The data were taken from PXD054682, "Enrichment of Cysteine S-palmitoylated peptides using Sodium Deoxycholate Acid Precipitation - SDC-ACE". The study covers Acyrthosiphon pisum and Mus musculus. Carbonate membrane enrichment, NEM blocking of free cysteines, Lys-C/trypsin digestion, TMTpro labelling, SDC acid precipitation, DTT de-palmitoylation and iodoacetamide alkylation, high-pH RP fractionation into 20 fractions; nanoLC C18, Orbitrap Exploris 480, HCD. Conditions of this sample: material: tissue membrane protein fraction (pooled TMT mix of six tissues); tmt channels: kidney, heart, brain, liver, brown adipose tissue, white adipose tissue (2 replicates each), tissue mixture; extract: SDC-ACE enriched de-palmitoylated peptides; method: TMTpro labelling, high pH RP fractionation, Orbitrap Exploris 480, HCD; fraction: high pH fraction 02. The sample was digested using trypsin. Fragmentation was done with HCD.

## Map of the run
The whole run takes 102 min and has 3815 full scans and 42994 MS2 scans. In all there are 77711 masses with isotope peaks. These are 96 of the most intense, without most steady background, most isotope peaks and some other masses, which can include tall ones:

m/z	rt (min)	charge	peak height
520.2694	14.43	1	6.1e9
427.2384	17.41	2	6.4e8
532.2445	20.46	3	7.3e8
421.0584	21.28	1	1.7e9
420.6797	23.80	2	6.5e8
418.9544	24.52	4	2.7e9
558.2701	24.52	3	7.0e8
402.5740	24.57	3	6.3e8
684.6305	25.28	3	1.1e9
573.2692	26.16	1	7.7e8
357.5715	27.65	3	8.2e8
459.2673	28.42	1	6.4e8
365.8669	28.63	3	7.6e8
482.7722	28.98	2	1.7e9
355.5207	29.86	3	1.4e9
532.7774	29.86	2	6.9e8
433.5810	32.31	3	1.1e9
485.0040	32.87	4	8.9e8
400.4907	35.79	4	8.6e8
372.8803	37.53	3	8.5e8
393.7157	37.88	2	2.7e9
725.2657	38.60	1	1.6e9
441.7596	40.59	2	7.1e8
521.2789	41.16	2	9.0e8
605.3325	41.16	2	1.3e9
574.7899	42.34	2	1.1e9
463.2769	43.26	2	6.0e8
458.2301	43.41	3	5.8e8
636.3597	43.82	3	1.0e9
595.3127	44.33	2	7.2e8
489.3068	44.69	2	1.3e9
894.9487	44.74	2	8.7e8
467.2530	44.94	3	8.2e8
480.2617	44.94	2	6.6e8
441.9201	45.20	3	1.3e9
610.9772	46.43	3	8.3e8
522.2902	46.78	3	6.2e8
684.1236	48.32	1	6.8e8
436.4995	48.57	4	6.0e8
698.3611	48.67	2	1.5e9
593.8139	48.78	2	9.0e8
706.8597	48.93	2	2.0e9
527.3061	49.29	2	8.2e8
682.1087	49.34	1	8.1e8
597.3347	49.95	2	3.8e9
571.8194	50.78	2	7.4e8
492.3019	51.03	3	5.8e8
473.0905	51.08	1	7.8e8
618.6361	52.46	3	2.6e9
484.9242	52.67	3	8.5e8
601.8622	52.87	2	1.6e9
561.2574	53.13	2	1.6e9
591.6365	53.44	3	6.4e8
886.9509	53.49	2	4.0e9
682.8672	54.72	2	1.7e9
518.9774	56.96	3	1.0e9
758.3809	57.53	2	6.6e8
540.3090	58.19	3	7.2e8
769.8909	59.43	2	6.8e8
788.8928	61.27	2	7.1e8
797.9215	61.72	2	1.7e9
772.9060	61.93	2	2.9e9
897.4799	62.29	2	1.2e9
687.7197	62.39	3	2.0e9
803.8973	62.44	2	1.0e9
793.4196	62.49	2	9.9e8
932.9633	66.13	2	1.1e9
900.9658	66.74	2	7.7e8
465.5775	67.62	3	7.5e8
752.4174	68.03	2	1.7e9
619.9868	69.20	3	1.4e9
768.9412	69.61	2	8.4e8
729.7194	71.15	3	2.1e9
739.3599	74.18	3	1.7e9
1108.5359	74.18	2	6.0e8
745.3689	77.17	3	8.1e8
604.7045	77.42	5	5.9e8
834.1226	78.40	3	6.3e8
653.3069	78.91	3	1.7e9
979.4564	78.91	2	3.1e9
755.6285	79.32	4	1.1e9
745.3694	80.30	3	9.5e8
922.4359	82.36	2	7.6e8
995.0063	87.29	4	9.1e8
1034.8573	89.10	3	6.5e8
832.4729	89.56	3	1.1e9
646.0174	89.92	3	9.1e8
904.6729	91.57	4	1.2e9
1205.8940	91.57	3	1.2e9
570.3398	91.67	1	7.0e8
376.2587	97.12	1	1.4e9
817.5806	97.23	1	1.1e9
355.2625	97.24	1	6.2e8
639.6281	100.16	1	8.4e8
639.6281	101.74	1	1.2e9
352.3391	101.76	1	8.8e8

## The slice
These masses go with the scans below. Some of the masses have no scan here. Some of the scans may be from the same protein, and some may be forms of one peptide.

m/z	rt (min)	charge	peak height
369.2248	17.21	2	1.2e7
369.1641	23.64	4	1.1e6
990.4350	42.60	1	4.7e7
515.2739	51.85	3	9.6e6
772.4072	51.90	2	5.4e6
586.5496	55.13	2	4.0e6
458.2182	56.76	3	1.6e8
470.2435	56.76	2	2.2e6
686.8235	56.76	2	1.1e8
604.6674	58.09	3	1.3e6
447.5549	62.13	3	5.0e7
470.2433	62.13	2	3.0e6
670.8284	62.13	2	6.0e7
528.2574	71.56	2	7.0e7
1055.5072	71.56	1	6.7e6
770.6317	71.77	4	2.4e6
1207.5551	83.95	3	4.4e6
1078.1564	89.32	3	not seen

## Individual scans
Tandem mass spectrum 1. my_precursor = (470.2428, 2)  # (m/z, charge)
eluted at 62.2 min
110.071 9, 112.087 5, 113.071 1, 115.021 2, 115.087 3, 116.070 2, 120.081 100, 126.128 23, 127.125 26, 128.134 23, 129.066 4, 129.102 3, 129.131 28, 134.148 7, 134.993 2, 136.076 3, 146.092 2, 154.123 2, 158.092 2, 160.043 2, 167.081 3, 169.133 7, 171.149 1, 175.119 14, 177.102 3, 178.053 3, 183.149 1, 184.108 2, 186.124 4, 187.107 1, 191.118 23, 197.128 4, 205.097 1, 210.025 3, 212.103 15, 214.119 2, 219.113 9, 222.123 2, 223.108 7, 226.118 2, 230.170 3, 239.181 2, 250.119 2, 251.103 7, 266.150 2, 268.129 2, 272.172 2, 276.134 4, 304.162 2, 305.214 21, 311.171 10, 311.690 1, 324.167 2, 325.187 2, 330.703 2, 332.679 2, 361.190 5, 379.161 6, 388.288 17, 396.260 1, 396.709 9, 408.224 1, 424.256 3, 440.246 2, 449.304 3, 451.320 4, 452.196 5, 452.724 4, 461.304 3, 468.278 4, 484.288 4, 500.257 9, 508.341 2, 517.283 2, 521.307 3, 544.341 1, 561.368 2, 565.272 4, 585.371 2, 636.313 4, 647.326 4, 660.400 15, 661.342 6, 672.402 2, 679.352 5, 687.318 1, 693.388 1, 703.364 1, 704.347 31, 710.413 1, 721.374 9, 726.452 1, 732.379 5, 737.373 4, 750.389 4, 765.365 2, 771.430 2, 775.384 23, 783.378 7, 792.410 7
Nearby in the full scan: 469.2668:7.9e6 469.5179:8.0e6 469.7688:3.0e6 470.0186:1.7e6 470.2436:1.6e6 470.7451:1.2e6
Identified fragments:
175.119: y1+ +R
304.162: y2+ +E
517.283: y4+ +GR
332.679: y5++ +F
721.374: y6+ +G
361.190: y6++
792.410: y7+ +A
396.709: y7++
219.113: b2+ +FA
276.134: b3+ +G
765.365: b7+
158.092: y1-NH3+
500.257: y4-NH3+
647.326: y5-NH3+
324.167: y5-NH3++
703.364: y6-H2O+
704.347: y6-NH3+
775.384: y7-NH3+
191.118: a2+
737.373: a7+
129.066: AG internal
177.102: GF-CO internal
205.097: GF internal
112.087: imm. R-NH3
120.081: imm. F
Possible identities:
1) FAGFGRER - very high
Protein: NADH dehydrogenase [ubiquinone] flavoprotein 1, mitochondrial (Ndufv1, Q91YT0)

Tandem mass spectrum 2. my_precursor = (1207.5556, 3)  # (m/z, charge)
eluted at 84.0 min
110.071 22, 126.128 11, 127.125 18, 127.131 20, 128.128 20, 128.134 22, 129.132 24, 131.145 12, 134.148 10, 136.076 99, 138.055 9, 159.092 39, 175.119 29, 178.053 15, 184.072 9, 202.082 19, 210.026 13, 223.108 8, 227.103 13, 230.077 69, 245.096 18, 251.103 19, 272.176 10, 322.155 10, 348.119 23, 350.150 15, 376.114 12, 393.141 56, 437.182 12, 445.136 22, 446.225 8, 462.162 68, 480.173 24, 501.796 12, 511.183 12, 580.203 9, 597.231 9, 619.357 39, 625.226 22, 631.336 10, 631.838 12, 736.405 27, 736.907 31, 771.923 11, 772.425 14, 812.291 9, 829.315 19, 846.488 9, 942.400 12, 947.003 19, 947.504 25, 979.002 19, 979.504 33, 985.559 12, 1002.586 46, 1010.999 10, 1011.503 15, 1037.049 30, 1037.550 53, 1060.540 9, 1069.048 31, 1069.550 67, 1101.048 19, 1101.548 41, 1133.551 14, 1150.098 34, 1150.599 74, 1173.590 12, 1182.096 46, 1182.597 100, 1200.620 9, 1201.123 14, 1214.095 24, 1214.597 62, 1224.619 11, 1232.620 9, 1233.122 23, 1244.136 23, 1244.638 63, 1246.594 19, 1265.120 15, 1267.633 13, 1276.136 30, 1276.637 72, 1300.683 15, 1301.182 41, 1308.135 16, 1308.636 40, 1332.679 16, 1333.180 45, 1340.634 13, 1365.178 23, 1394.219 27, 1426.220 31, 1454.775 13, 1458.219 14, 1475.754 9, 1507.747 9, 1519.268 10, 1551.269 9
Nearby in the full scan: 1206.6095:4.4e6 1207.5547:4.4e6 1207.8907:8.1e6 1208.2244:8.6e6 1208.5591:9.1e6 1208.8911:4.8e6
Identified fragments: nothing assigned
Possible identities: not identified

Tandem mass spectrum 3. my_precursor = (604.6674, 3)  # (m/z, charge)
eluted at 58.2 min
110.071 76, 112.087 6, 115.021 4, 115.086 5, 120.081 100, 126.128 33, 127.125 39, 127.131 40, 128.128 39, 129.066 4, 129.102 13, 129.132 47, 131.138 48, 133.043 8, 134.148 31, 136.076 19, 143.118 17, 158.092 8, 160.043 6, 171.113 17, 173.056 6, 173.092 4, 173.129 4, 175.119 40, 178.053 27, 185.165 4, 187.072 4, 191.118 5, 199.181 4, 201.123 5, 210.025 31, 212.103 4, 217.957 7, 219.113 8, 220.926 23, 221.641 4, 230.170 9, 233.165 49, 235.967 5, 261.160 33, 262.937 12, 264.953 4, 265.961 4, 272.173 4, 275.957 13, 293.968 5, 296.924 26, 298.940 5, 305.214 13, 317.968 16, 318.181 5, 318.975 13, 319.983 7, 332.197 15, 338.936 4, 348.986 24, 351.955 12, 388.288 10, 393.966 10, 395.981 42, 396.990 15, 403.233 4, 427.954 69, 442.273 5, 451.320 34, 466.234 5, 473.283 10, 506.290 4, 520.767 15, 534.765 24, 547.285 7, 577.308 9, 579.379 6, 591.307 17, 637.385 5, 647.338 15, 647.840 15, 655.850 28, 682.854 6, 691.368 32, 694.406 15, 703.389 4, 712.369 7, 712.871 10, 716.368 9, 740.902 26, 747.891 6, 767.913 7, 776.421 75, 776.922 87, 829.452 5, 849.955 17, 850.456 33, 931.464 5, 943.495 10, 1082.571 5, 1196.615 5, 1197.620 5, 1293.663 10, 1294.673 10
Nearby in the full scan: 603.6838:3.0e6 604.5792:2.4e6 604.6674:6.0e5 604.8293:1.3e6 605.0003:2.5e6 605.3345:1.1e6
Identified fragments:
175.119: y1+ +R
473.283: y4+ +QGL
716.368: y6+ +NE
829.452: y7+ +L
943.495: y8+ +N
655.850: y11++ +PNR
691.368: y12++ +A
740.902: y13++ +V
776.421: y14++ +A
849.955: y15++ +F
261.160: b2+ +LF
332.197: b3+ +A
158.092: y1-NH3+
1082.571: y9-NH3+
1196.615: y10-NH3+
1293.663: y11-NH3+
647.338: y11-NH3++
682.854: y12-NH3++
767.913: y14-NH3++
233.165: a2+
318.181: FAV internal
112.087: imm. R-NH3
120.081: imm. F
647.840: y11-NH3++ M+1
776.922: y14++ M+1
850.456: y15++ M+1
1197.620: y10-NH3+ M+1
1294.673: y11-NH3+ M+1
Possible identities:
1) LFAVAPNRNLNEQGLR - very high
Protein: Collagen alpha-2(VI) chain (Col6a2, Q02788)

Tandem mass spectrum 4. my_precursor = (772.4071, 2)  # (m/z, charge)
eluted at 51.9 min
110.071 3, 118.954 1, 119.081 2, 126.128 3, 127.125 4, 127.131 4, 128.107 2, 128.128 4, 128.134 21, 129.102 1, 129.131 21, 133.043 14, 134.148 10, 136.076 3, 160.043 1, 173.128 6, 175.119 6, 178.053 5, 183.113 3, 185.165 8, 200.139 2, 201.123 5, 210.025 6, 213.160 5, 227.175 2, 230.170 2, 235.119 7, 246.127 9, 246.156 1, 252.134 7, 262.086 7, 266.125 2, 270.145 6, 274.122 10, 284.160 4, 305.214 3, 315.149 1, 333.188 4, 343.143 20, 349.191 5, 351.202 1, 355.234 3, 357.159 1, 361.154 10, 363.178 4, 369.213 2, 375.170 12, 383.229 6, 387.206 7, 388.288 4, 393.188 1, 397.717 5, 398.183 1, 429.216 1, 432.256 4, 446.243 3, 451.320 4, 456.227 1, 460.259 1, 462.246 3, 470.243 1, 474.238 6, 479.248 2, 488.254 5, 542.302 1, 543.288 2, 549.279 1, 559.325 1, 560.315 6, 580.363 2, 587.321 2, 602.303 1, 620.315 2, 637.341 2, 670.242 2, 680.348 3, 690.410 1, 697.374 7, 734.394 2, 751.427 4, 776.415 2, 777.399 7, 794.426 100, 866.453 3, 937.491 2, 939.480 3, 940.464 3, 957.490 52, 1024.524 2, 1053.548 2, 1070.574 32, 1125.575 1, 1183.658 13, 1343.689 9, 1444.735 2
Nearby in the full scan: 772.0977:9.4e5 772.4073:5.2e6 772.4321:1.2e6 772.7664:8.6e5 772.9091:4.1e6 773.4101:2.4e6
Identified fragments:
175.119: y1+ +R
246.156: y2+ +A
333.188: y3+ +S
432.256: y4+ +V
560.315: y5+ +Q
697.374: y6+ +H
349.191: y6++
794.426: y7+ +P
397.717: y7++
957.490: y8+ +Y
479.248: y8++
1070.574: y9+ +L
1183.658: y10+ +L
1343.689: y11+ +C[+57.0215]
1444.735: y12+ +T
201.123: b2+ +VT
361.154: b3+ +C[+57.0215]
474.238: b4+ +L
587.321: b5+ +L
542.302: y5-H2O+
543.288: y5-NH3+
680.348: y6-NH3+
776.415: y7-H2O+
777.399: y7-NH3+
939.480: y8-H2O+
940.464: y8-NH3+
470.243: y8-H2O++
1053.548: y9-NH3+
183.113: b2-H2O+
343.143: b3-H2O+
456.227: b4-H2O+
173.128: a2+
446.243: a4+
559.325: a5+
227.175: LL internal
235.119: PH internal
246.127: C[+57.0215]L-CO internal
262.086: TC[+57.0215] internal
266.125: HQ internal
274.122: C[+57.0215]L internal
357.159: TC[+57.0215]L-H2O internal
363.178: PHQ internal
375.170: TC[+57.0215]L internal
387.206: C[+57.0215]LL internal
398.183: YPH internal
462.246: PHQV internal
488.254: TC[+57.0215]LL internal
549.279: PHQVS internal
620.315: PHQVSA internal
110.071: imm. H
133.043: imm. C(cam)
136.076: imm. Y
Possible identities:
1) VTC[+57.0215]LLYPHQVSAR - very high
Protein: WD repeat-containing protein 7 (Wdr7, Q920I9)

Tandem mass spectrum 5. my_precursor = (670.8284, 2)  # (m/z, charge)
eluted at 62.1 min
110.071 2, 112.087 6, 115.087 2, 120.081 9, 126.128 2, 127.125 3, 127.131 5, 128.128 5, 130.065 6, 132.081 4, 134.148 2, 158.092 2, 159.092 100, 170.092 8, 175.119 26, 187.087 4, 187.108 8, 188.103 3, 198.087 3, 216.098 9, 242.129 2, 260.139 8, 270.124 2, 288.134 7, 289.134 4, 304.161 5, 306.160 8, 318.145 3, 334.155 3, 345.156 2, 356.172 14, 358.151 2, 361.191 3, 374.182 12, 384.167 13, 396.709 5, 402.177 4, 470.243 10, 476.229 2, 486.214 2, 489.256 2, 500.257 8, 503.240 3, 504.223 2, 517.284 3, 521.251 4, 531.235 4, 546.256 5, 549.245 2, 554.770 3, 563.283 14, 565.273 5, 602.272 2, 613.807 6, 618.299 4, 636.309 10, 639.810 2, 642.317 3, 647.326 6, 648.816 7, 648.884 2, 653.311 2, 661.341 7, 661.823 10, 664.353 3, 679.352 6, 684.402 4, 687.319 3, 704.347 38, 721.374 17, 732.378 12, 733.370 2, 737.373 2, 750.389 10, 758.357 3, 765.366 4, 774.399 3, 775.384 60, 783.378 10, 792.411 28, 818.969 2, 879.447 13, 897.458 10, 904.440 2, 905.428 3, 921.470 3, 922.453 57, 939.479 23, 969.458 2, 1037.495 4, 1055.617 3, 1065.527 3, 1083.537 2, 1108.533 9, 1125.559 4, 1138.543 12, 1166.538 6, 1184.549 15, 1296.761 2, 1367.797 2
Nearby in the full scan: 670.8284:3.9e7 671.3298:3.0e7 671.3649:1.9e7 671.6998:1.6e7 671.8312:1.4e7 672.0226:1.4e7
Relative to scan 1, this peptide measures about 401.17 Da heavier. The two peak together, so the shorter may have broken off the longer in the ion source. Shared peaks include that scan's y1+, y2+, y4+, y6+, y6++, y7+ and y7++. Shifted by that mass: scan 1's b7+ to 1166.538 (b11+ here).
Identified fragments:
175.119: y1+ +R
304.161: y2+ +E
517.284: y4+ +GR
664.353: y5+ +F
721.374: y6+ +G
361.191: y6++
792.411: y7+ +A
396.709: y7++
939.479: y8+ +F
470.243: y8++
1125.559: y9+ +W
563.283: y9++
613.807: y10++ +T
642.317: y11++ +G
216.098: b3+ +GGT
402.177: b4+ +W
549.245: b5+ +F
1037.495: b10+
1166.538: b11+ +E
158.092: y1-NH3+
500.257: y4-NH3+
647.326: y5-NH3+
704.347: y6-NH3+
774.399: y7-H2O+
775.384: y7-NH3+
921.470: y8-H2O+
922.453: y8-NH3+
1108.533: y9-NH3+
554.770: y9-NH3++
198.087: b3-H2O+
384.167: b4-H2O+
531.235: b5-H2O+
602.272: b6-H2O+
188.103: a3+
374.182: a4+
521.251: a5+
1138.543: a11+
661.823: prec-H2O++
260.139: TW-CO internal
270.124: TW-H2O internal
288.134: TW internal
306.160: WF-CO internal
334.155: WF internal
345.156: GTW internal
112.087: imm. R-NH3
120.081: imm. F
159.092: imm. W
Possible identities:
1) GGTWFAGFGRER - very high
Protein: NADH dehydrogenase [ubiquinone] flavoprotein 1, mitochondrial (Ndufv1, Q91YT0)

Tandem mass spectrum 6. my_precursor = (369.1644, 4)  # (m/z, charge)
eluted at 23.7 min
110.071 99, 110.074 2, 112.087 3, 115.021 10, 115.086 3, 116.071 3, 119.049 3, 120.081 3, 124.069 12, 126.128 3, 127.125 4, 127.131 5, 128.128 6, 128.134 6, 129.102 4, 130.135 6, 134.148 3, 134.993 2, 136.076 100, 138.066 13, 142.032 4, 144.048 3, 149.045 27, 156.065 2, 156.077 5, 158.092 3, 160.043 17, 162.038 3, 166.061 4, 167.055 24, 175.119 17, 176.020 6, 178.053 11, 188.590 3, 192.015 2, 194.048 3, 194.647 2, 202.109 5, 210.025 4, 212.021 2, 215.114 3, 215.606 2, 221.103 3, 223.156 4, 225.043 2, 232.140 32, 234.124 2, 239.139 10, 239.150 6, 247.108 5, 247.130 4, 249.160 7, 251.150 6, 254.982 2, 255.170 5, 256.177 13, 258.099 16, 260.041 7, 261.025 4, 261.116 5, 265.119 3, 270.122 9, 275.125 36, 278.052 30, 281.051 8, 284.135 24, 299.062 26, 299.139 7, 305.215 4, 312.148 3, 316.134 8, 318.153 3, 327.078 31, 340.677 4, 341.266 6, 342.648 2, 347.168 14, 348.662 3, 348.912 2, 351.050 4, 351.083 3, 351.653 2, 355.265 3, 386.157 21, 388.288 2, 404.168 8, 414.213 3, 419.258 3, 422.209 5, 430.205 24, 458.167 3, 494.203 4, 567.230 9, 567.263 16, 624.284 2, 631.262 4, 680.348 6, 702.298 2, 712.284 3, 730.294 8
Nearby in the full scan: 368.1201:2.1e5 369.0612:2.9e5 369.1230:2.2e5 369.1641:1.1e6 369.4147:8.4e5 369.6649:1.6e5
Identified fragments:
175.119: y1+ +R
232.140: y2+ +G
347.168: y3+ +D
494.203: y4+ +M[+15.9949]
631.262: y5+ +H
316.134: y5++
275.125: b2+ +HH
138.066: b2++
404.168: b3+ +E
567.230: b4+ +Y
730.294: b5+ +Y
158.092: y1-NH3+
215.114: y2-NH3+
430.205: y4-CH4SO+
567.263: y5-CH4SO+
284.135: y5-CH4SO++
680.348: y6-CH4SO+
386.157: b3-H2O+
712.284: b5-H2O+
247.130: a2+
702.298: a5+
223.156: LH-CO internal
251.150: LH internal
414.213: YLH internal
110.071: imm. H
112.087: imm. R-NH3
136.076: imm. Y
Possible identities:
1) HHEYYLHM[+15.9949]DGR - very high
Protein: ATP-binding cassette sub-family D member 3 (Abcd3, P55096)

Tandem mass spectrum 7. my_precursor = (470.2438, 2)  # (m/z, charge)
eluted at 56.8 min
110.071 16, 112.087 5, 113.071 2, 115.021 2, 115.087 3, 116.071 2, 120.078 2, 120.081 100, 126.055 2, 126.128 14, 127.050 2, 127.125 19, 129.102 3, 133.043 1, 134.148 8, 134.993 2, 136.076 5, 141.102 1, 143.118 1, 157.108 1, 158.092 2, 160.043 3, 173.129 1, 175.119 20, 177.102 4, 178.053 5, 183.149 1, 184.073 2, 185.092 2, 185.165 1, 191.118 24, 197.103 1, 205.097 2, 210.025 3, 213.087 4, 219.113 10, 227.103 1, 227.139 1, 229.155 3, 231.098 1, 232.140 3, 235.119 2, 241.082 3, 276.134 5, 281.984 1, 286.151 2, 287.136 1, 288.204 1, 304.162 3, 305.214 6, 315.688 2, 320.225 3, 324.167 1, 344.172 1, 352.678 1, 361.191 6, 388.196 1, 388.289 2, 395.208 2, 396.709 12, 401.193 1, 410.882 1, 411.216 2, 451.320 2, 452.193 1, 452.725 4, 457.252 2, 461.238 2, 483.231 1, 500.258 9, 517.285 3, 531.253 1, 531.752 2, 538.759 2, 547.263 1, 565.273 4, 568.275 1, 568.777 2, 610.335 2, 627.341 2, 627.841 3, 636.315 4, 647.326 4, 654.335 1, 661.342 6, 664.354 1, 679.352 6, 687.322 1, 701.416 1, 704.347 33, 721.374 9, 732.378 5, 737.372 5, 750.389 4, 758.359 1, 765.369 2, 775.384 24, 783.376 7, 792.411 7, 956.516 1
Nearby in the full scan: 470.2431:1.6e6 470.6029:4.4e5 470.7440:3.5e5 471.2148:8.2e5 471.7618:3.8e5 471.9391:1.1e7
The same precursor as scan 1, but 5 min earlier. Recurring here: scan 1's b7+, y1+, y2+, y4+, y6+, y6++, y7+ and y7++.
Identified fragments:
175.119: y1+ +R
304.162: y2+ +E
517.285: y4+ +GR
664.354: y5+ +F
721.374: y6+ +G
361.191: y6++
792.411: y7+ +A
396.709: y7++
219.113: b2+ +FA
276.134: b3+ +G
765.369: b7+
157.108: y1-H2O+
158.092: y1-NH3+
286.151: y2-H2O+
287.136: y2-NH3+
500.258: y4-NH3+
647.326: y5-NH3+
324.167: y5-NH3++
704.347: y6-NH3+
352.678: y6-NH3++
775.384: y7-NH3+
388.196: y7-NH3++
191.118: a2+
737.372: a7+
461.238: prec-H2O++
177.102: GF-CO internal
205.097: GF internal
112.087: imm. R-NH3
120.081: imm. F
Possible identities:
1) FAGFGRER - very high
Protein: NADH dehydrogenase [ubiquinone] flavoprotein 1, mitochondrial (Ndufv1, Q91YT0)

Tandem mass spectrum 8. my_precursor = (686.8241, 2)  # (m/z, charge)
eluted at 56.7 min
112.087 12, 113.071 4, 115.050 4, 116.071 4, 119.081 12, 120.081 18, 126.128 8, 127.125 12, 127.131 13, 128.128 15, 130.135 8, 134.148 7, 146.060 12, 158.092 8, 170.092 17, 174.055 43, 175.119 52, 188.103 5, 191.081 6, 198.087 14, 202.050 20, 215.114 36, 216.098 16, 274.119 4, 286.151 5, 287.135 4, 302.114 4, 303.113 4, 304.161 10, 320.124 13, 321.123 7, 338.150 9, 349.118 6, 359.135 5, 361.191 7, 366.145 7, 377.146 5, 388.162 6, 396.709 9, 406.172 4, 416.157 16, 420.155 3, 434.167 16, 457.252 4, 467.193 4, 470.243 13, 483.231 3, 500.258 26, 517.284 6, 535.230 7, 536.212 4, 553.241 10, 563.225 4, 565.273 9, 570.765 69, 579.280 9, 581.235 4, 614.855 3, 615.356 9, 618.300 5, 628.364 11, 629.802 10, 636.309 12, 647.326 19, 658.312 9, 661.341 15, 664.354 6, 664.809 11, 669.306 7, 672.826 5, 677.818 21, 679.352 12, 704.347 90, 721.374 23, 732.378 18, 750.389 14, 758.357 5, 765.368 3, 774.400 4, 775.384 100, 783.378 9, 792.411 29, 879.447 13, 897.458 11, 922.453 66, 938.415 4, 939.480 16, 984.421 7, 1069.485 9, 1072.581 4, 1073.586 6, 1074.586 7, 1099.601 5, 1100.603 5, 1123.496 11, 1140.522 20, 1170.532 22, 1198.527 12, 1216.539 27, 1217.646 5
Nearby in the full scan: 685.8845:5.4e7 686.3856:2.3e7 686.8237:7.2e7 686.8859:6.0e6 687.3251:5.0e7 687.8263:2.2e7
Compared with scan 5, the neutral mass is about 31.99 Da heavier. Recurring here: scan 5's y4+, y5+, y6+, y6++, y7+, y7++, y8+ and y8++. Moved by the same mass, divided by the ion's charge: that scan's b4+ to 434.167, b5+ to 581.235, b10+ to 1069.485, b11+ to 1198.527, y9++ to 579.280.
Identified fragments:
175.119: y1+ +R
304.161: y2+ +E
517.284: y4+ +GR
664.354: y5+ +F
721.374: y6+ +G
361.191: y6++
792.411: y7+ +A
396.709: y7++
939.480: y8+ +F
470.243: y8++
579.280: y9++ +W[+31.9898]
629.802: y10++ +T
658.312: y11++ +G
115.050: b2+ +GG
216.098: b3+ +T
434.167: b4+ +W[+31.9898]
581.235: b5+ +F
1069.485: b10+
1198.527: b11+ +E
158.092: y1-NH3+
286.151: y2-H2O+
287.135: y2-NH3+
500.258: y4-NH3+
647.326: y5-NH3+
704.347: y6-NH3+
774.400: y7-H2O+
775.384: y7-NH3+
922.453: y8-NH3+
1140.522: y9-NH3+
570.765: y9-NH3++
198.087: b3-H2O+
416.157: b4-H2O+
563.225: b5-H2O+
188.103: a3+
406.172: a4+
553.241: a5+
1170.532: a11+
677.818: prec-H2O++
302.114: TW[+31.9898]-H2O internal
320.124: TW[+31.9898] internal
338.150: W[+31.9898]F-CO internal
359.135: GTW[+31.9898]-H2O internal
366.145: W[+31.9898]F internal
377.146: GTW[+31.9898] internal
467.193: TW[+31.9898]F internal
112.087: imm. R-NH3
120.081: imm. F
Possible identities:
1) GGTW[+31.9898]FAGFGRER - high
Protein: NADH dehydrogenase [ubiquinone] flavoprotein 1, mitochondrial (Ndufv1, Q91YT0)

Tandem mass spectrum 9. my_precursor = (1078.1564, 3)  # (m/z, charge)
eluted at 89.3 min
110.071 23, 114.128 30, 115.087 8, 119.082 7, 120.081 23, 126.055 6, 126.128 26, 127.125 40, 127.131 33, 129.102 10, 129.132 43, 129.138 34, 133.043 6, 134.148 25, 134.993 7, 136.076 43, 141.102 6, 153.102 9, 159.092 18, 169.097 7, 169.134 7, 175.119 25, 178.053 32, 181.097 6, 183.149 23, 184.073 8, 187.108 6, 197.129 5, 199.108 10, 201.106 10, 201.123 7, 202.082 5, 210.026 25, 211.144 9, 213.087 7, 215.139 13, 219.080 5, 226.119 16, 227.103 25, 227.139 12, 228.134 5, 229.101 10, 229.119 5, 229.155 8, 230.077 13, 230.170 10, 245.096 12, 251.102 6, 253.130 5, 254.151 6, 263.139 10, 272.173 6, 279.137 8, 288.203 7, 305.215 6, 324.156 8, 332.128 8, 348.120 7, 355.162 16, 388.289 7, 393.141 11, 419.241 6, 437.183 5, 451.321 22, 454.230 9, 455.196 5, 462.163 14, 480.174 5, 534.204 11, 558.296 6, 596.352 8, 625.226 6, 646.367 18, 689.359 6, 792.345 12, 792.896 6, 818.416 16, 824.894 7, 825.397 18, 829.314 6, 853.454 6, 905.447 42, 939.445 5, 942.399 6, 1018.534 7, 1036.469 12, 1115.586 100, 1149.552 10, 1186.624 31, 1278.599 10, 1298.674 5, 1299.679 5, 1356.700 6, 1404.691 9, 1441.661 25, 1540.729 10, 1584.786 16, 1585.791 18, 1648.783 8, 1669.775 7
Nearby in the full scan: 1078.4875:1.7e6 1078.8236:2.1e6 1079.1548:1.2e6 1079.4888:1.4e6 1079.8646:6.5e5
Identified fragments:
263.139: y2+ +PF
419.241: y3+ +R
646.367: y5+ +NI
818.416: y7+ +GD
905.447: y8+ +S
1018.534: y9+ +I
1115.586: y10+ +P
558.296: y10++
1186.624: y11+ +A
1404.691: y13+ +SM
1648.783: y15+ +PM[+15.9949]
824.894: y15++
230.077: b2+ +ND
393.141: b3+ +Y
480.174: b4+ +S
829.314: b6+ +YW
942.399: b7+ +L
1584.786: y15-CH4SO+
792.896: y15-CH4SO++
462.163: b4-H2O+
625.226: b5-H2O+
202.082: a2+
324.156: PEP internal
332.128: PM[+15.9949]S internal
437.183: SYW internal
455.196: PEPM internal
534.204: PM[+15.9949]SMA internal
120.081: imm. F
136.076: imm. Y
159.092: imm. W
1585.791: y15-CH4SO+ M+1
Possible identities:
1) NDYSYWLSTPEPMPM[+15.9949]SMAPISGDNIRPF - high
2) NDYSYWLSTPEPMPMSM[+15.9949]APISGDNIRPF - very low
3) NDYSYWLSTPEPMP[+15.9949]MSMAPISGDNIRPF - very low
Protein: Collagen alpha-1(IV) chain (Col4a1, P02463)

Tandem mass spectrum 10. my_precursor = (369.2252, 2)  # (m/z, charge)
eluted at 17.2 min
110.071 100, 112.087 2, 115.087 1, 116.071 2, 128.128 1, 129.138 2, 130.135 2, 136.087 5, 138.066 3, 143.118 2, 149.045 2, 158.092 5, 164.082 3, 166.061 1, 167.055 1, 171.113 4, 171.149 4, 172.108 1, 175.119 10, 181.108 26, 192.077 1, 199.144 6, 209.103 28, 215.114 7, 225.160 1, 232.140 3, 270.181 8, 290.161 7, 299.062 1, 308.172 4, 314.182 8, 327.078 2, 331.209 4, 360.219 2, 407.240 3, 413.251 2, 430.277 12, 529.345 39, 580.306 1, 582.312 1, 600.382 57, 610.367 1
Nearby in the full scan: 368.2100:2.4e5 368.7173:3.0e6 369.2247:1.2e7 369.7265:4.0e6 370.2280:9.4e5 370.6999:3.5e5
Identified fragments:
175.119: y1+ +R
232.140: y2+ +G
331.209: y3+ +V
430.277: y4+ +V
529.345: y5+ +V
600.382: y6+ +A
209.103: b2+ +HA
308.172: b3+ +V
407.240: b4+ +V
158.092: y1-NH3+
215.114: y2-NH3+
314.182: y3-NH3+
413.251: y4-NH3+
290.161: b3-H2O+
181.108: a2+
360.219: prec-H2O++
143.118: AV-CO internal
171.113: AV internal
171.149: VV-CO internal
199.144: VV internal
270.181: AVV internal
110.071: imm. H
112.087: imm. R-NH3
Possible identities:
1) HAVVVGR - very high
Protein: C-1-tetrahydrofolate synthase, cytoplasmic (Mthfd1, Q922D8)

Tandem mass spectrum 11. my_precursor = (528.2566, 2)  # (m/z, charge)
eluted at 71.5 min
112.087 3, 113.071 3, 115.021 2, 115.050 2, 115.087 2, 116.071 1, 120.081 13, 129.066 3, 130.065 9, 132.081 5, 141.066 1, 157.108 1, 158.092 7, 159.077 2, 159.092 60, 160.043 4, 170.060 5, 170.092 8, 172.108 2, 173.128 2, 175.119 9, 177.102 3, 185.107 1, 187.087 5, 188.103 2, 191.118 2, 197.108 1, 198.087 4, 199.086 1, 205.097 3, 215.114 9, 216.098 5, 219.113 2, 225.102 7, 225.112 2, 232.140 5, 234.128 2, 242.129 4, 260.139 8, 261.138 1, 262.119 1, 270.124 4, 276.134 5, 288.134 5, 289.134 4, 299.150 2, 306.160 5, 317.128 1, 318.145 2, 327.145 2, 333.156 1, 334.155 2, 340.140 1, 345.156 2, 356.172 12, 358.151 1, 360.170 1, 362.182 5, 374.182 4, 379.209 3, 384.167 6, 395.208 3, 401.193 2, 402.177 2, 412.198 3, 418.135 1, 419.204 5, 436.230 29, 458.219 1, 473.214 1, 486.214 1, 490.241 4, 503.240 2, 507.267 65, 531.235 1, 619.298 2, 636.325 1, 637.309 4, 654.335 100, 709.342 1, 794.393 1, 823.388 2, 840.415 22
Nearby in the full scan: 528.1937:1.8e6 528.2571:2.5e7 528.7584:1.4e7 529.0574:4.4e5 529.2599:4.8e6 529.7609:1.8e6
Relative to scan 5, this peptide measures about 285.14 Da lighter. Recurring here: that scan's b3+, b4+ and y1+. Shifted by that mass: scan 5's y4+ to 232.140 (y2+ here), y5+ to 379.209 (y3+ here), y6+ to 436.230 (y4+ here), y7+ to 507.267 (y5+ here), y8+ to 654.335 (y6+ here).
Identified fragments:
175.119: y1+ +R
232.140: y2+ +G
379.209: y3+ +F
436.230: y4+ +G
507.267: y5+ +A
654.335: y6+ +F
840.415: y7+ +W
115.050: b2+ +GG
216.098: b3+ +T
402.177: b4+ +W
157.108: y1-H2O+
158.092: y1-NH3+
215.114: y2-NH3+
362.182: y3-NH3+
419.204: y4-NH3+
490.241: y5-NH3+
637.309: y6-NH3+
823.388: y7-NH3+
412.198: y7-NH3++
198.087: b3-H2O+
384.167: b4-H2O+
531.235: b5-H2O+
188.103: a3+
374.182: a4+
129.066: AG internal
141.066: GT-H2O internal
159.077: GT internal
177.102: GF-CO internal
191.118: FA-CO internal
205.097: GF internal
219.113: FA internal
260.139: TW-CO internal
262.119: GFG internal
270.124: TW-H2O internal
276.134: FAG internal
288.134: TW internal
306.160: WF-CO internal
327.145: GTW-H2O internal
333.156: AGFG internal
334.155: WF internal
345.156: GTW internal
112.087: imm. R-NH3
120.081: imm. F
159.092: imm. W
Possible identities:
1) GGTWFAGFGR - very high
Protein: NADH dehydrogenase [ubiquinone] flavoprotein 1, mitochondrial (Ndufv1, Q91YT0)

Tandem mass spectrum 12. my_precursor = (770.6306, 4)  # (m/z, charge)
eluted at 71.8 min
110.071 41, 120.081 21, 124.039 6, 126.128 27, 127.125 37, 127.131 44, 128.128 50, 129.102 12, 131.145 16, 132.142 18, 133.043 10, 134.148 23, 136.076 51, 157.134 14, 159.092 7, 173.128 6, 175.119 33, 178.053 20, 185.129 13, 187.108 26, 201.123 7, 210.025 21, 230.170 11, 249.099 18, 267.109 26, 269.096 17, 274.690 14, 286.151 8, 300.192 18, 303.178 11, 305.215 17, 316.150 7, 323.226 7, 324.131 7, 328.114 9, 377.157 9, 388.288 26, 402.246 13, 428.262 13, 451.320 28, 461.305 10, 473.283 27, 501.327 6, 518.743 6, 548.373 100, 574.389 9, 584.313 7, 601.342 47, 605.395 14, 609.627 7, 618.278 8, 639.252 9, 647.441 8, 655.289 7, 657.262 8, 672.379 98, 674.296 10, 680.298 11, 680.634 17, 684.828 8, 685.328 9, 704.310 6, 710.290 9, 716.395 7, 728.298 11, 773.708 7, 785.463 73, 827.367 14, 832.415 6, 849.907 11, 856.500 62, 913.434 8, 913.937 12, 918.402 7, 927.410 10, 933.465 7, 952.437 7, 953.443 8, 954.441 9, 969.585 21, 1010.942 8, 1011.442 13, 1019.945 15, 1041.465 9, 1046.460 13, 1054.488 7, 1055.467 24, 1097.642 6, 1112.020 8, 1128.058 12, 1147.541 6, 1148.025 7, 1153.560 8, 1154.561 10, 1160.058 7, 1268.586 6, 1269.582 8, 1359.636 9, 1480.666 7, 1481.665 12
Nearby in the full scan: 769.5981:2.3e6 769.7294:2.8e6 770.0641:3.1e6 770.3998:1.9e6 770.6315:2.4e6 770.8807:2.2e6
Identified fragments:
175.119: y1+ +R
303.178: y2+ +Q
402.246: y3+ +V
473.283: y4+ +A
601.342: y5+ +Q
672.379: y6+ +A
785.463: y7+ +L
856.500: y8+ +A
969.585: y9+ +L
1097.642: y11+ +GA
267.109: b2+ +EH
324.131: b3+ +G
657.262: b6+ +AFD
728.298: b7+ +A
827.367: b8+ +V
927.410: b17++
1019.945: b19++ +QG
680.298: b19+++
1055.467: b20++ +A
286.151: y2-NH3+
584.313: y5-NH3+
249.099: b2-H2O+
377.157: b4-H2O+
639.252: b6-H2O+
710.290: b7-H2O+
918.402: b17-H2O++
1010.942: b19-H2O++
1046.460: b20-H2O++
157.134: AL-CO internal
185.129: AL internal
110.071: imm. H
120.081: imm. F
133.043: imm. C(cam)
159.092: imm. W
680.634: b19+++ M+1
1011.442: b19-H2O++ M+1
Possible identities:
1) EHGAFDAVKC[+57.0215]THWAEGGQGALALAQAVQR at M+1 - very high
Protein: C-1-tetrahydrofolate synthase, cytoplasmic (Mthfd1, Q922D8)

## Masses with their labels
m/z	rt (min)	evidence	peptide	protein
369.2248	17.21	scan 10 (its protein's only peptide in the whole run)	HAVVVGR	Mthfd1 (rests on one peptide)
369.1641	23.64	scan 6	HHEYYLHM[+15.9949]DGR	Abcd3
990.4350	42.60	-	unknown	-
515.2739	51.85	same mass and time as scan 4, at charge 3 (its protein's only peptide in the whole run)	VTC[+57.0215]LLYPHQVSAR	Wdr7 (rests on one peptide)
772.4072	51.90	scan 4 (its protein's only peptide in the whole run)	VTC[+57.0215]LLYPHQVSAR	Wdr7 (rests on one peptide)
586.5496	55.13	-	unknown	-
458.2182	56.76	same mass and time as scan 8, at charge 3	GGTW[+31.9898]FAGFGRER	Ndufv1
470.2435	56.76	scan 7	FAGFGRER	Ndufv1
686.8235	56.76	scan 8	GGTW[+31.9898]FAGFGRER	Ndufv1
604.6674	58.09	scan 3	LFAVAPNRNLNEQGLR	Col6a2
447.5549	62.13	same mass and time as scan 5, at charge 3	GGTWFAGFGRER	Ndufv1
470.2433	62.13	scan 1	FAGFGRER	Ndufv1
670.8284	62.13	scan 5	GGTWFAGFGRER	Ndufv1
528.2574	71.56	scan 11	GGTWFAGFGR	Ndufv1
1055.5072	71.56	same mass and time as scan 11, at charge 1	GGTWFAGFGR	Ndufv1
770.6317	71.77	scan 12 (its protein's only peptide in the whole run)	EHGAFDAVKC[+57.0215]THWAEGGQGALALAQAVQR at M+1	Mthfd1 (rests on one peptide)
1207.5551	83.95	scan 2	unknown	-
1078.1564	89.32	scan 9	NDYSYWLSTPEPMPM[+15.9949]SMAPISGDNIRPF (site uncertain)	Col4a1

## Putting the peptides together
- Scans 1, 5, 7, 8 and 11: 3 peptides of NADH dehydrogenase [ubiquinone] flavoprotein 1, mitochondrial (Ndufv1, Q91YT0). These scans cover residues 258-269 of its 464 residues.
- Scans 10 and 12: 2 peptides of C-1-tetrahydrofolate synthase, cytoplasmic (Mthfd1, Q922D8). These scans cover residues 167-173 and 776-804 of its 935 residues.